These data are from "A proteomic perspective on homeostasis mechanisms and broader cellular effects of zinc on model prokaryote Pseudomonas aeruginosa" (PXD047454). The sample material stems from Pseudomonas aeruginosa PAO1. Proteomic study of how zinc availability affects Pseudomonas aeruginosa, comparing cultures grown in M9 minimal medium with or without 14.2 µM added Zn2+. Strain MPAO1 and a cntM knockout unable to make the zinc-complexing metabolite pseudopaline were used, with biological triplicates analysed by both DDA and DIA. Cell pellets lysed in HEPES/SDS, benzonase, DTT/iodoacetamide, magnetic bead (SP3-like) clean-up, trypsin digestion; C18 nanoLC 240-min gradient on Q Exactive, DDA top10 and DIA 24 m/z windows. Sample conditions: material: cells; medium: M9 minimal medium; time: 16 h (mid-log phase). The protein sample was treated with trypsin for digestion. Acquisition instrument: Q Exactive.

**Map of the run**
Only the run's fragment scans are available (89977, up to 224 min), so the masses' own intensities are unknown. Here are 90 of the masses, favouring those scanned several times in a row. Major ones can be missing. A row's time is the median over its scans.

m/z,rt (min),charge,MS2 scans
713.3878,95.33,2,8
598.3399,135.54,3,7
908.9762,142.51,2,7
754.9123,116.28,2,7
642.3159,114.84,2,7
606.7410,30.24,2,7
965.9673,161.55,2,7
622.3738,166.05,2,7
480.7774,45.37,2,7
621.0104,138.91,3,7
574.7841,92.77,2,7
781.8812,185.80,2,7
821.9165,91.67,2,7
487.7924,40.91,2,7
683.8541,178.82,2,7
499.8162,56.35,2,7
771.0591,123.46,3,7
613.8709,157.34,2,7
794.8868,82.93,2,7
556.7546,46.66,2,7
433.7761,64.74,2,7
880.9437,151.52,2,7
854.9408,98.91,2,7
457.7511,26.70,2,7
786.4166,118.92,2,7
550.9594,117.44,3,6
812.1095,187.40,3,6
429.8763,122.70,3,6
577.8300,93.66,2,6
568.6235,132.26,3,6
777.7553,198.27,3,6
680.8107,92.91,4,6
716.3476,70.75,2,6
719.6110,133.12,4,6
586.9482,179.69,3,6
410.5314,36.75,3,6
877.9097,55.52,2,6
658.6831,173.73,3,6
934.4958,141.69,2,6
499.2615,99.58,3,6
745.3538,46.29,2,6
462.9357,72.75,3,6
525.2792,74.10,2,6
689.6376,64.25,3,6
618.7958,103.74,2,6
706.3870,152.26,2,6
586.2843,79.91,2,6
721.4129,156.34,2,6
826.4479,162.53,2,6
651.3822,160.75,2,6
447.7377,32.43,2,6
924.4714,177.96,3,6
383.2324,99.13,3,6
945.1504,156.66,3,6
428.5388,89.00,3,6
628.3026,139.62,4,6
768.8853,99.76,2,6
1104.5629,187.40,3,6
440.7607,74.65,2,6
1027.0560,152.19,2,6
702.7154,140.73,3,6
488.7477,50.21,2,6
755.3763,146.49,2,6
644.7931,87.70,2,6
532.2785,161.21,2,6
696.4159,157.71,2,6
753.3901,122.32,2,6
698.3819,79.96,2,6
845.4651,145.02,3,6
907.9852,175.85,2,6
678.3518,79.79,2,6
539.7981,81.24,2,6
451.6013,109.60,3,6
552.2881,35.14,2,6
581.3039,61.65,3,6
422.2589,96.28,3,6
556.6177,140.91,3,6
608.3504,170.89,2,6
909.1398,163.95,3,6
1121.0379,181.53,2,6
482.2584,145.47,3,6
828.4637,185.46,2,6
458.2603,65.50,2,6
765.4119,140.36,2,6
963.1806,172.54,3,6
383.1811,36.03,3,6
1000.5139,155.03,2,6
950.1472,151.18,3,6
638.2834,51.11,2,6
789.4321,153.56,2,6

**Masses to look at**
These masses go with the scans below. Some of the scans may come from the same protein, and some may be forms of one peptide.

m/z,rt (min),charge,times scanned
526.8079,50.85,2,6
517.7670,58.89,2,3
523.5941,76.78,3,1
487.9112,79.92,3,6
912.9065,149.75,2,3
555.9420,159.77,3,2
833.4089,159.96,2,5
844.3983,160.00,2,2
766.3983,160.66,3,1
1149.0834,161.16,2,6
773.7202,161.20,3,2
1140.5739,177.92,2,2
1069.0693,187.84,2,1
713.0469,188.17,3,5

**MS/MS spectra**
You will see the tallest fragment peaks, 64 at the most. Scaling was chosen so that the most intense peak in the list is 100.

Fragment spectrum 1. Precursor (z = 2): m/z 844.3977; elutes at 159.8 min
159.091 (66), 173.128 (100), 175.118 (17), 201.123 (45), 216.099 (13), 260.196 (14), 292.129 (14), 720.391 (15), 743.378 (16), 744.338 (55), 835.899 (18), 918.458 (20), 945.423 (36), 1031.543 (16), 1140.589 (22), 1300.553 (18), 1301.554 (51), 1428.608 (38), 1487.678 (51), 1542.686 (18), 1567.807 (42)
Fragment matches: 260.196: y2 +IK, 1487.678: y12, 744.338: y12(2+), 201.123: b2 +TV, 743.378: b6, 945.423: b8 +SD, 1300.553: b11 +GFE[+21.9819], 1428.608: b12 +Q, 173.128: a2, 835.899: parent-NH3(2+), 159.091: imm. W
Candidate: TVWEQVSDGFEQIK plus a sodium ion in place of a proton (+21.982 Da), site not determined, 0.40
Protein: Energy-dependent translational throttle protein EttA (ettA, Q9HVJ1), if the peptide is right

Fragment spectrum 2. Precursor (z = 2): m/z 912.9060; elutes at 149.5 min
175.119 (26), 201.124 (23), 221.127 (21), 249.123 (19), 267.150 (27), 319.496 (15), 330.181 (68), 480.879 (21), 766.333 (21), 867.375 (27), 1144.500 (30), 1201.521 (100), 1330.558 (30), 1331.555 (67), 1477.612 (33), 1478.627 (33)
Fragment matches: 175.119: y1 +R, 766.333: y6, 867.375: y7 +T, 1144.500: y9 +NY, 1201.521: y10 +G, 1330.558: y11 +E, 1477.612: y12 +F, 201.124: b2 +VT, 330.181: b3-H2O, 221.127: internal-TF-CO, 249.123: internal-TF, 1478.627: y12 13C
Candidate: VTFFEGNYTEFEADR, 0.99
Protein: Energy-dependent translational throttle protein EttA (ettA, Q9HVJ1)

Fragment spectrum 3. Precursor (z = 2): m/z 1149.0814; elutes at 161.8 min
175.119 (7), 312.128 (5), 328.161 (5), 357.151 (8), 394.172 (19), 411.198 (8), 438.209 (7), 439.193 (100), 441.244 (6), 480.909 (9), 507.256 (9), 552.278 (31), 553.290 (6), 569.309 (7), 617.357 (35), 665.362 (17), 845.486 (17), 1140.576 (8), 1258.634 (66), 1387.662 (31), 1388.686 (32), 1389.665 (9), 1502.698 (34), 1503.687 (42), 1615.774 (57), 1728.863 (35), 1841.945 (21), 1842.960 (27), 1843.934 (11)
Fragment matches: 175.119: y1 +R, 617.357: y5, 845.486: y7 +LD, 1258.634: y11, 1387.662: y12 +E, 1502.698: y13 +D, 1615.774: y14 +L, 1728.863: y15 +L, 1841.945: y16 +L, 357.151: b4, 569.309: b6 +VL, 438.209: b5-H2O, 439.193: b5-NH3, 552.278: b6-NH3, 665.362: b7-NH3, 1140.576: parent-NH3(2+), 328.161: internal-GGNV, 1842.960: y16 13C
Candidate: QGGNVLLLDEPSNDLDVETLR, 0.99
Protein: Energy-dependent translational throttle protein EttA (ettA, Q9HVJ1)

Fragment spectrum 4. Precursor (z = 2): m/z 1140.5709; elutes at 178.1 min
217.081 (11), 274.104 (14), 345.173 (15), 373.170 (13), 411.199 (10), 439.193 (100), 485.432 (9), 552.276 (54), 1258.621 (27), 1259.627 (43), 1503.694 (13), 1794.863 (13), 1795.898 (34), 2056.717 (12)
Fragment matches: 1258.621: y11, 439.193: b5, 552.276: b6 +L, 411.199: a5
Candidate: [-17.0265]-QGGNVLLLDEPSNDLDVETLR, 0.60
Protein: Energy-dependent translational throttle protein EttA (ettA, Q9HVJ1), if the peptide is right

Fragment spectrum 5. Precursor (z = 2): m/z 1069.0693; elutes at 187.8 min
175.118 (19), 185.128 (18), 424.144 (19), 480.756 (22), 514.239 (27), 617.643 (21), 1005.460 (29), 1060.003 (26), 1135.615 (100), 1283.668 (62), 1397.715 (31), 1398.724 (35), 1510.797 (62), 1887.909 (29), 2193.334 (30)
Fragment matches: 175.118: y1 +R, 514.239: y4 +SHD, 1135.615: y11, 1397.715: y13 +DF, 185.128: b2 +AL, 1510.797: b15, 1398.724: y13 13C
Candidate: ALEEALLDFPGAAIVISHDR, 0.90
Protein: Energy-dependent translational throttle protein EttA (ettA, Q9HVJ1)

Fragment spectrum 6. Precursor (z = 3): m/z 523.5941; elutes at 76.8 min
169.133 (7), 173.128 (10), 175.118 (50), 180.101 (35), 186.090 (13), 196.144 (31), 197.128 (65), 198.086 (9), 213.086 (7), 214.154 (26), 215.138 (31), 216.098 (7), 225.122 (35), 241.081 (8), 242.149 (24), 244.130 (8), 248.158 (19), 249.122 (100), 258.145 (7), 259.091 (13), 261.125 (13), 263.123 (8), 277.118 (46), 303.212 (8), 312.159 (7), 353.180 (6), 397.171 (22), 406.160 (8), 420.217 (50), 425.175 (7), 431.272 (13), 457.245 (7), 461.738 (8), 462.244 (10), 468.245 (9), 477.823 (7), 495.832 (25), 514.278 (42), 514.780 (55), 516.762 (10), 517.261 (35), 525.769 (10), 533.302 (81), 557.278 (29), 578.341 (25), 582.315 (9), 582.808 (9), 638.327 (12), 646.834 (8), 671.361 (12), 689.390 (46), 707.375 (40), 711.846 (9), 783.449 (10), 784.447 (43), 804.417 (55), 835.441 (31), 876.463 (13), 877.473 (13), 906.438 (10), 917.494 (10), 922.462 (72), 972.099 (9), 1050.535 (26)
Fragment matches: 175.118: y1 +R, 303.212: y2 +K, 431.272: y3 +Q, 578.341: y4 +F, 707.375: y5 +E, 835.441: y6 +Q, 922.462: y7 +S, 461.738: y7(2+), 1050.535: y8 +Q, 525.769: y8(2+), 582.315: y9(2+) +L, 646.834: y10(2+) +E, 277.118: b2 +FE, 406.160: b3 +E, 516.762: y8-H2O(2+), 517.261: y8-NH3(2+), 638.327: y10-NH3(2+), 249.122: a2
Candidate: FEELQSQEFQKR, 0.99
Protein: Energy-dependent translational throttle protein EttA (ettA, Q9HVJ1)

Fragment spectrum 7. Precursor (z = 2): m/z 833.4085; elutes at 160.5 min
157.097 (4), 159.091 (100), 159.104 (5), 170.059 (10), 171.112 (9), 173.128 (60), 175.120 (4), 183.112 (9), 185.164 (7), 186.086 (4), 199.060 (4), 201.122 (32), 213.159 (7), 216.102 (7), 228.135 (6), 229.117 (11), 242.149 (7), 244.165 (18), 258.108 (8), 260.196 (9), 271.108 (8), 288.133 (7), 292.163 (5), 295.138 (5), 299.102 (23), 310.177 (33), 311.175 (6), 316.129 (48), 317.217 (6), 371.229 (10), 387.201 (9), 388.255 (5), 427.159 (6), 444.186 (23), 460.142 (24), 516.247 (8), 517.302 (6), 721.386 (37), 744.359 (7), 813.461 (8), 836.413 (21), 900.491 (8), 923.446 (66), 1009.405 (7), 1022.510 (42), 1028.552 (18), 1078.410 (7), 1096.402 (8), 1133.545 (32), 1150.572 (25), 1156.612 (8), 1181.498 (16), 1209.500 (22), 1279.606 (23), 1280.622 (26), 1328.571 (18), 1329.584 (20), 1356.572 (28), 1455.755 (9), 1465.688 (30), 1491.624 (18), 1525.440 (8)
Fragment matches: 260.196: y2 +IK, 388.255: y3 +Q, 517.302: y4 +E, 721.386: y6 +GF, 836.413: y7 +D, 923.446: y8 +S, 1022.510: y9 +V, 1150.572: y10 +Q, 1279.606: y11 +E, 1465.688: y12 +W, 201.122: b2 +TV, 387.201: b3 +W, 516.247: b4 +E, 371.229: y3-NH3, 1133.545: y10-NH3, 183.112: b2-H2O, 173.128: a2, 228.135: internal-QV, 242.149: internal-QI, 258.108: internal-EQ, 288.133: internal-WE-CO, 316.129: internal-WE, 444.186: internal-WEQ, 159.091: imm. W
Candidate: TVWEQVSDGFEQIK, 0.99
Protein: Energy-dependent translational throttle protein EttA (ettA, Q9HVJ1)

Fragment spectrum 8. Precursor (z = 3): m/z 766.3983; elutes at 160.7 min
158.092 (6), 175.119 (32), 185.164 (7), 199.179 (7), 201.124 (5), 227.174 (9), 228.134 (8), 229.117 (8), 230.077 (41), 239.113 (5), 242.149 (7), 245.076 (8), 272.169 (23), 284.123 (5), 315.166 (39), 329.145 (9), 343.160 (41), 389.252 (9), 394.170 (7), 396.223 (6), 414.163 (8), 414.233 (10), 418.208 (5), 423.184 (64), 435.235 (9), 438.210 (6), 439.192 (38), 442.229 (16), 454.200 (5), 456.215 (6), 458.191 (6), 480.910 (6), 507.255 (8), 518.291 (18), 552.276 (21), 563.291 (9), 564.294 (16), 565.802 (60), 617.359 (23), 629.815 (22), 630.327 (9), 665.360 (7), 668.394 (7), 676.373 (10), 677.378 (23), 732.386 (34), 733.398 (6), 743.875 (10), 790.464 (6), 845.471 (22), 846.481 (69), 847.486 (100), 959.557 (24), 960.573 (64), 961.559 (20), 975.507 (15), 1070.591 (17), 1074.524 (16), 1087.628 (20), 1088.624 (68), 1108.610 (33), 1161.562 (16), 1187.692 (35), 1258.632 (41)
The same neutral mass as scan 3, at another charge. Shared peaks include scan 3's y1, y5, y7 and y11.
Fragment matches: 175.119: y1 +R, 389.252: y3 +TL, 518.291: y4 +E, 617.359: y5 +V, 732.386: y6 +D, 845.471: y7 +L, 1074.524: y9 +ND, 1161.562: y10 +S, 1258.632: y11 +P, 629.815: y11(2+), 456.215: b5, 414.233: y7-H2O(2+), 438.210: b5-H2O, 439.192: b5-NH3, 552.276: b6-NH3, 665.360: b7-NH3, 158.092: a2, 343.160: internal-NDL, 414.163: internal-PSND
Candidate: QGGNVLLLDEPSNDLDVETLR, 0.90
Protein: Energy-dependent translational throttle protein EttA (ettA, Q9HVJ1)

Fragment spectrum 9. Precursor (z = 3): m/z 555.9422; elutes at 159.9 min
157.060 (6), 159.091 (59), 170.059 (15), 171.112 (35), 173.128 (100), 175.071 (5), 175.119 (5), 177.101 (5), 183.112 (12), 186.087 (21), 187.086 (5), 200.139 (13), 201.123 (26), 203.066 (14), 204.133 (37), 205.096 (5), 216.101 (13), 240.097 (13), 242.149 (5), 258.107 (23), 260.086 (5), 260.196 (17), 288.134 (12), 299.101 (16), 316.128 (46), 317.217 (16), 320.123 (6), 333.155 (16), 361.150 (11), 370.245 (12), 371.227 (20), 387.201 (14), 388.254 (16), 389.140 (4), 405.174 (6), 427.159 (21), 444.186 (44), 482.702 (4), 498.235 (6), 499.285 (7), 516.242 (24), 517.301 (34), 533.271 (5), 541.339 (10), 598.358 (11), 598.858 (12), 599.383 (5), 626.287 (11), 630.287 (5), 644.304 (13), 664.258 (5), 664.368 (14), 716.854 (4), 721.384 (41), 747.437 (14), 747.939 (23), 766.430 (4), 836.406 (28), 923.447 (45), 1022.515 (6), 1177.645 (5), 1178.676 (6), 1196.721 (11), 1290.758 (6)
Same neutral mass as scan 7, at another charge. Shared peaks include that scan's b4, y2, y3, y4, y6, y7, y8 and y9.
Fragment matches: 260.196: y2 +IK, 388.254: y3 +Q, 517.301: y4 +E, 664.368: y5 +F, 721.384: y6 +G, 836.406: y7 +D, 923.447: y8 +S, 1022.515: y9 +V, 201.123: b2 +TV, 387.201: b3 +W, 516.242: b4 +E, 644.304: b5 +Q, 370.245: y3-H2O, 371.227: y3-NH3, 499.285: y4-H2O, 183.112: b2-H2O, 498.235: b4-H2O, 626.287: b5-H2O, 173.128: a2, 175.071: internal-SD-CO, 177.101: internal-GF-CO, 203.066: internal-SD, 205.096: internal-GF, 240.097: internal-EQ-H2O, 242.149: internal-QI, 258.107: internal-EQ, 260.086: internal-SDG, 288.134: internal-WE-CO, 316.128: internal-WE, 320.123: internal-DGF, 405.174: internal-FEQ, 444.186: internal-WEQ, 159.091: imm. W
Candidate: TVWEQVSDGFEQIK, 0.99
Protein: Energy-dependent translational throttle protein EttA (ettA, Q9HVJ1)

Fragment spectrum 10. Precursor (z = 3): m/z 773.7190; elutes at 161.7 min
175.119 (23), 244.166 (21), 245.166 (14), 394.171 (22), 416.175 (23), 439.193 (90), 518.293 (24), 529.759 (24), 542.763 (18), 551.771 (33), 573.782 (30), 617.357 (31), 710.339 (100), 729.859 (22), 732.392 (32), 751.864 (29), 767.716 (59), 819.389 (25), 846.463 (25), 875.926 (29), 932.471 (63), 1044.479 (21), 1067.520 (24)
Fragment matches: 175.119: y1 +R, 518.293: y4 +ETL, 617.357: y5 +V, 732.392: y6 +D, 819.389: y14(2+), 875.926: y15(2+) +L, 1067.520: y19(2+), 932.471: b9, 439.193: b5-NH3, 1044.479: b10-NH3, 767.716: parent-H2O(3+)
Candidate: QGGNVLLLDEPSNDLDVETLR with a sodium ion in place of a proton (+21.982 Da) (unlocalised), 0.40
Protein: Energy-dependent translational throttle protein EttA (ettA, Q9HVJ1), if the peptide is right

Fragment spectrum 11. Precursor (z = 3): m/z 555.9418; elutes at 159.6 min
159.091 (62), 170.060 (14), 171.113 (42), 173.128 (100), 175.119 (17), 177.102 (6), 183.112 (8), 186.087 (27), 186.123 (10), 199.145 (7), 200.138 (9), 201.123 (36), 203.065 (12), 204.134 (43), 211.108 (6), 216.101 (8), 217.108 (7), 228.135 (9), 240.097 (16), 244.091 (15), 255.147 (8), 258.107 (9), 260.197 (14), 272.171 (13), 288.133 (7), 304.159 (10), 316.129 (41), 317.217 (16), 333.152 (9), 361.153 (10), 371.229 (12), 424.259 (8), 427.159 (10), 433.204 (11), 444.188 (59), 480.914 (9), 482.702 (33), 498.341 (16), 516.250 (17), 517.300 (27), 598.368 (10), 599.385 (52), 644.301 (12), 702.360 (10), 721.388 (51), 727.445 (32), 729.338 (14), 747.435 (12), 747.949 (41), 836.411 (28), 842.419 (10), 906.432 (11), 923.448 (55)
The same neutral mass as scan 7, at another charge. Shared peaks include scan 7's b2, b4, y2, y4, y6, y7 and y8.
Fragment matches: 260.197: y2 +IK, 517.300: y4 +EQ, 721.388: y6 +GF, 836.411: y7 +D, 923.448: y8 +S, 201.123: b2 +TV, 516.250: b4 +WE, 644.301: b5 +Q, 371.229: y3-NH3, 906.432: y8-NH3, 183.112: b2-H2O, 173.128: a2, 444.188: internal-WEQ, 159.091: imm. W
Candidate: TVWEQVSDGFEQIK, 0.99
Protein: Energy-dependent translational throttle protein EttA (ettA, Q9HVJ1)
Probable co-eluting peptide: DQLKDEIVQTLLPR (3+), giving 175.119: y1, 244.091: b2, 272.171: y2, 498.341: y4, 599.385: y5, 727.445: y6, 729.338: b6, 842.419: b7

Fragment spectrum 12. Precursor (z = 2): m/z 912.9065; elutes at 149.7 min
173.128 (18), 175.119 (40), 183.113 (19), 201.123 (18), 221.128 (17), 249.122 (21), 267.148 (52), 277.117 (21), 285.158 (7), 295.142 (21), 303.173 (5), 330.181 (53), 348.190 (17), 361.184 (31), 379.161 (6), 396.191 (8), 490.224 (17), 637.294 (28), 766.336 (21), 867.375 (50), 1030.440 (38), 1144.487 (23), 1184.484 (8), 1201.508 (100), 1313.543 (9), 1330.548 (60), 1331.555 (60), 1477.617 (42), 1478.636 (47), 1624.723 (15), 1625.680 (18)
The same precursor as scan 2 and at about the same time. The peaks in common include that scan's b2, y1, y6, y7, y9, y10, y11 and y12.
Fragment matches: 175.119: y1 +R, 361.184: y3 +AD, 490.224: y4 +E, 637.294: y5 +F, 766.336: y6 +E, 867.375: y7 +T, 1030.440: y8 +Y, 1144.487: y9 +N, 1201.508: y10 +G, 1330.548: y11 +E, 1477.617: y12 +F, 201.123: b2 +VT, 348.190: b3 +F, 1184.484: y10-NH3, 183.113: b2-H2O, 330.181: b3-H2O, 173.128: a2, 221.128: internal-TF-CO, 249.122: internal-TF, 267.148: internal-FF-CO, 277.117: internal-FE, 295.142: internal-FF, 379.161: internal-NYT, 396.191: internal-TFF, 1331.555: y11 13C
Candidate: VTFFEGNYTEFEADR, 0.99
Protein: Energy-dependent translational throttle protein EttA (ettA, Q9HVJ1)

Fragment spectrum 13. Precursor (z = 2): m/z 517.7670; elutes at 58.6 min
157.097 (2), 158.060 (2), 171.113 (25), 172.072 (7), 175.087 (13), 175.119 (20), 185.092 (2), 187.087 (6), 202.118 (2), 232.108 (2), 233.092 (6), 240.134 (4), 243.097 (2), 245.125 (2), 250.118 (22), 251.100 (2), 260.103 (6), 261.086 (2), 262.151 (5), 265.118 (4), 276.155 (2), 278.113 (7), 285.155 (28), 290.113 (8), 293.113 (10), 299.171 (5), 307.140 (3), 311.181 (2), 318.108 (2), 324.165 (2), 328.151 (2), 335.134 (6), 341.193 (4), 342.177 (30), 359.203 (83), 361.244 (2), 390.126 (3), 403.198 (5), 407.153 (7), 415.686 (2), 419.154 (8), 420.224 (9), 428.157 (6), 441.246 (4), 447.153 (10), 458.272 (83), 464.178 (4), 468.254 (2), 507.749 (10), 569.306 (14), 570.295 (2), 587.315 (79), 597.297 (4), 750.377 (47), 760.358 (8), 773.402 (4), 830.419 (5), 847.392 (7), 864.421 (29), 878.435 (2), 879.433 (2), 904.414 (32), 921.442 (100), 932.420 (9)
Fragment matches: 175.119: y1 +R, 262.151: y2 +S, 359.203: y3 +P, 458.272: y4 +V, 587.315: y5 +E, 750.377: y6 +Y, 864.421: y7 +N, 921.442: y8 +G, 171.113: b2 +IG, 285.155: b3 +N, 245.125: y2-NH3, 341.193: y3-H2O, 342.177: y3-NH3, 441.246: y4-NH3, 569.306: y5-H2O, 847.392: y7-NH3, 904.414: y8-NH3, 157.097: internal-PS-CO, 172.072: internal-GN, 185.092: internal-PS, 250.118: internal-NY-CO, 265.118: internal-YE-CO, 278.113: internal-NY, 293.113: internal-YE, 335.134: internal-GNY, 407.153: internal-NYE, 464.178: internal-GNYE
Candidate: IGNYEVPSR, 0.99
Protein: Energy-dependent translational throttle protein EttA (ettA, Q9HVJ1)

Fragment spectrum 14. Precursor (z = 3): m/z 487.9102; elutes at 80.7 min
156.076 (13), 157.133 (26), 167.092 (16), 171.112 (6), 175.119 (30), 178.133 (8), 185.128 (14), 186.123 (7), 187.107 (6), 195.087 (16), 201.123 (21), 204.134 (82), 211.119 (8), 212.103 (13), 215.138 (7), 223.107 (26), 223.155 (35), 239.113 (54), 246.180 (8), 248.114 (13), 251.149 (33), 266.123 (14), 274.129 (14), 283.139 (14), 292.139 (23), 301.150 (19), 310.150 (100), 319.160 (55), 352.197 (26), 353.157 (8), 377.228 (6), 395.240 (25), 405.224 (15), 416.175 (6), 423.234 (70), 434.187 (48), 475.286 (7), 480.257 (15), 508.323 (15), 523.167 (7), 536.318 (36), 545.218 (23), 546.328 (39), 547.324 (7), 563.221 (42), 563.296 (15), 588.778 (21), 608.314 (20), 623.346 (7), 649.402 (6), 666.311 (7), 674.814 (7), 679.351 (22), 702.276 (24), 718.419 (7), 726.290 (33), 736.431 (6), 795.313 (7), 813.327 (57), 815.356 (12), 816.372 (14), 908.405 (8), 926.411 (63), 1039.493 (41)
Fragment matches: 204.134: y2 +GK, 319.160: y3 +D, 434.187: y4 +D, 563.221: y5 +E, 726.290: y6 +Y, 813.327: y7 +S, 926.411: y8 +L, 1039.493: y9 +I, 588.778: y10(2+) +H, 674.814: y12(2+) +AT, 185.128: b2 +IA, 423.234: b4 +TH, 536.318: b5 +I, 649.402: b6 +L, 736.431: b7 +S, 186.123: y2-H2O, 187.107: y2-NH3, 301.150: y3-H2O, 416.175: y4-H2O, 545.218: y5-H2O, 795.313: y7-H2O, 908.405: y8-H2O, 666.311: y12-NH3(2+), 405.224: b4-H2O, 718.419: b7-H2O, 157.133: a2, 395.240: a4, 508.323: a5, 201.123: internal-LS, 211.119: internal-TH-CO, 223.155: internal-HI-CO, 239.113: internal-TH, 251.149: internal-HI, 292.139: internal-ATH-H2O, 310.150: internal-ATH, 352.197: internal-THI, 523.167: internal-YEDD
Candidate: IATHILSYEDDGK, 0.99
Protein: Energy-dependent translational throttle protein EttA (ettA, Q9HVJ1)

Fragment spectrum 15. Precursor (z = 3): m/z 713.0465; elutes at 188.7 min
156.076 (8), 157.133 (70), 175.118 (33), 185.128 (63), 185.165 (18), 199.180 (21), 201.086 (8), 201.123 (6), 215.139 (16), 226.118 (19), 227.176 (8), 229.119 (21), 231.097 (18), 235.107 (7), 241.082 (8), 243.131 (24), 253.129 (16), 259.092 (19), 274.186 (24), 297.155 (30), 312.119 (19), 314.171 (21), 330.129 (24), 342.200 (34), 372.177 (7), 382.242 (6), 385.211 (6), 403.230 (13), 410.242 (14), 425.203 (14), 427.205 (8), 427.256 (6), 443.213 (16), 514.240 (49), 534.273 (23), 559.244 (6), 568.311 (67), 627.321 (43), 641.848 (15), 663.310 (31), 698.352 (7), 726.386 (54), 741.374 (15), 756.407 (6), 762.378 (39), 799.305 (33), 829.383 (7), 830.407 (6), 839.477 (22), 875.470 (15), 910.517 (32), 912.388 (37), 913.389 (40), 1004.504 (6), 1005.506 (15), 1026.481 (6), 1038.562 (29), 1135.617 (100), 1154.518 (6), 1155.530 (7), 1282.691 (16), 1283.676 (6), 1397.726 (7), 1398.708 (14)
The same neutral mass as scan 5, at another charge. The peaks in common include that scan's b2, y1, y4, y11 and y13.
Fragment matches: 175.118: y1 +R, 427.205: y3 +HD, 514.240: y4 +S, 627.321: y5 +I, 726.386: y6 +V, 839.477: y7 +I, 910.517: y8 +A, 1038.562: y10 +GA, 1135.617: y11 +P, 568.311: y11(2+), 1282.691: y12 +F, 641.848: y12(2+), 1397.726: y13 +D, 185.128: b2 +AL, 314.171: b3 +E, 443.213: b4 +E, 425.203: b4-H2O, 157.133: a2, 199.180: internal-LL-CO, 201.086: internal-EA, 201.123: internal-IS, 226.118: internal-PGA, 227.176: internal-LL, 229.119: internal-LD, 231.097: internal-EE-CO, 241.082: internal-EE-H2O, 259.092: internal-EE, 297.155: internal-PGAA, 312.119: internal-EEA-H2O, 330.129: internal-EEA, 342.200: internal-LLD, 372.177: internal-LEE, 410.242: internal-PGAAI, 427.256: internal-EALL
Candidate: ALEEALLDFPGAAIVISHDR, 0.99
Protein: Energy-dependent translational throttle protein EttA (ettA, Q9HVJ1)

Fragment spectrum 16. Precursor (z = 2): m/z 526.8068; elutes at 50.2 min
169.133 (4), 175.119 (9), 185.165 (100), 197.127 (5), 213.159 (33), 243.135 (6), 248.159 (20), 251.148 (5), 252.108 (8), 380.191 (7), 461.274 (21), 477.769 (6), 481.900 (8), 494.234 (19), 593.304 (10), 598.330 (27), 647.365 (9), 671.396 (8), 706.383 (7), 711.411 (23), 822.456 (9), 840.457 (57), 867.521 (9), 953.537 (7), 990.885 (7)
Fragment matches: 248.159: y2 +TK, 461.274: y4 +NV, 598.330: y5 +H, 711.411: y6 +L, 840.457: y7 +E, 953.537: y8 +I, 213.159: b2 +VI, 706.383: b6, 185.165: a2, 243.135: internal-IE, 251.148: internal-LH, 252.108: internal-HN, 380.191: internal-ELH, 494.234: internal-ELHN
Candidate: VIELHNVTK, 0.99
Protein: Energy-dependent translational throttle protein EttA (ettA, Q9HVJ1)

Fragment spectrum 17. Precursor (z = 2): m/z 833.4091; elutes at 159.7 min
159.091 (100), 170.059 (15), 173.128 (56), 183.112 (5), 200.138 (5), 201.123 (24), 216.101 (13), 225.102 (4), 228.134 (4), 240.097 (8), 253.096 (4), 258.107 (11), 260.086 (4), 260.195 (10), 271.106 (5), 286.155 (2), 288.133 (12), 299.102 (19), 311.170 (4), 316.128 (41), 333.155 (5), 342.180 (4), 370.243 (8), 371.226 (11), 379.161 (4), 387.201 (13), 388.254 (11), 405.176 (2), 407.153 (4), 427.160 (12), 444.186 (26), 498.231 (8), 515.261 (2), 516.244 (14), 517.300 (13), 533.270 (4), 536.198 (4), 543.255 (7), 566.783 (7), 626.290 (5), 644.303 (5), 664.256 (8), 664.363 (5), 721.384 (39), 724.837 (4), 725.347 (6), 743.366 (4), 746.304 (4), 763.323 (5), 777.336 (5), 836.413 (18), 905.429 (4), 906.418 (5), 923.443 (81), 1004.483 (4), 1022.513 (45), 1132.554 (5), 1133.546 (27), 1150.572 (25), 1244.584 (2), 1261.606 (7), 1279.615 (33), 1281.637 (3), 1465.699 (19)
The same neutral mass as scan 11, in a different charge state and at about the same time. Shared peaks include scan 11's b2, b4, b5, y2, y4, y6, y7 and y8.
Fragment matches: 260.195: y2 +IK, 388.254: y3 +Q, 517.300: y4 +E, 664.363: y5 +F, 721.384: y6 +G, 836.413: y7 +D, 923.443: y8 +S, 1022.513: y9 +V, 1150.572: y10 +Q, 1279.615: y11 +E, 1465.699: y12 +W, 201.123: b2 +TV, 387.201: b3 +W, 516.244: b4 +E, 644.303: b5 +Q, 743.366: b6 +V, 370.243: y3-H2O, 371.226: y3-NH3, 905.429: y8-H2O, 906.418: y8-NH3, 1132.554: y10-H2O, 1133.546: y10-NH3, 566.783: y10-H2O(2+), 1261.606: y11-H2O, 724.837: y12-NH3(2+), 183.112: b2-H2O, 498.231: b4-H2O, 626.290: b5-H2O, 173.128: a2, 200.138: internal-QV-CO, 228.134: internal-QV, 240.097: internal-EQ-H2O, 258.107: internal-EQ, 260.086: internal-SDG, 286.155: internal-VW, 288.133: internal-WE-CO, 316.128: internal-WE, 405.176: internal-FEQ, 407.153: internal-SDGF, 444.186: internal-WEQ, 543.255: internal-VWEQ, 159.091: imm. W
Candidate: TVWEQVSDGFEQIK, 0.99
Protein: Energy-dependent translational throttle protein EttA (ettA, Q9HVJ1)

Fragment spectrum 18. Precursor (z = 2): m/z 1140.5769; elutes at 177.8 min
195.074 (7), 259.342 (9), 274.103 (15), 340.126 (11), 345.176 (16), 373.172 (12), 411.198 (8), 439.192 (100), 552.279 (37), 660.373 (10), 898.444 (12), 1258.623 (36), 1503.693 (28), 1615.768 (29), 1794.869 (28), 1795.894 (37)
Fragment matches: 1258.623: y11, 1615.768: y14 +LDE, 340.126: b4, 439.192: b5 +V, 552.279: b6 +L, 411.198: a5
Candidate: [-17.0265]-QGGNVLLLDEPSNDLDVETLR, 0.90
Protein: Energy-dependent translational throttle protein EttA (ettA, Q9HVJ1)

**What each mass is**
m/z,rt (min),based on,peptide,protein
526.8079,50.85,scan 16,VIELHNVTK,ettA
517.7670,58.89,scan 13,IGNYEVPSR,ettA
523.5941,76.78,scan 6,FEELQSQEFQKR,ettA
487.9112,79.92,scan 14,IATHILSYEDDGK,ettA
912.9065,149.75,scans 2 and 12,VTFFEGNYTEFEADR,ettA
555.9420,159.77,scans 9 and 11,TVWEQVSDGFEQIK,ettA
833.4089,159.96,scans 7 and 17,TVWEQVSDGFEQIK,ettA
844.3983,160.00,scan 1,"TVWEQVSDGFEQIK and a sodium ion in place of a proton (+21.982 Da), position not fixed by the fragments (only a guess)","ettA, if the peptide is right"
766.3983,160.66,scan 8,QGGNVLLLDEPSNDLDVETLR,ettA
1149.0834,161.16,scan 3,QGGNVLLLDEPSNDLDVETLR,ettA
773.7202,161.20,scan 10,"QGGNVLLLDEPSNDLDVETLR plus a sodium ion in place of a proton (+21.982 Da), site not determined (only a guess)","ettA, if the peptide is right"
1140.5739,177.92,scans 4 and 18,[-17.0265]-QGGNVLLLDEPSNDLDVETLR,ettA
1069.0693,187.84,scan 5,ALEEALLDFPGAAIVISHDR,ettA
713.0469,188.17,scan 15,ALEEALLDFPGAAIVISHDR,ettA

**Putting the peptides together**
- Scans 2, 3, 5, 6, 7, 8, 9, 11, 12, 13, 14, 15, 16, 17 and 18: 8 peptides of Energy-dependent translational throttle protein EttA (ettA, Q9HVJ1). These scans cover residues 294-305, 323-331, 403-425, 461-501 and 507-534 of its 554 residues. Scans 1, 4 and 10 may belong here too.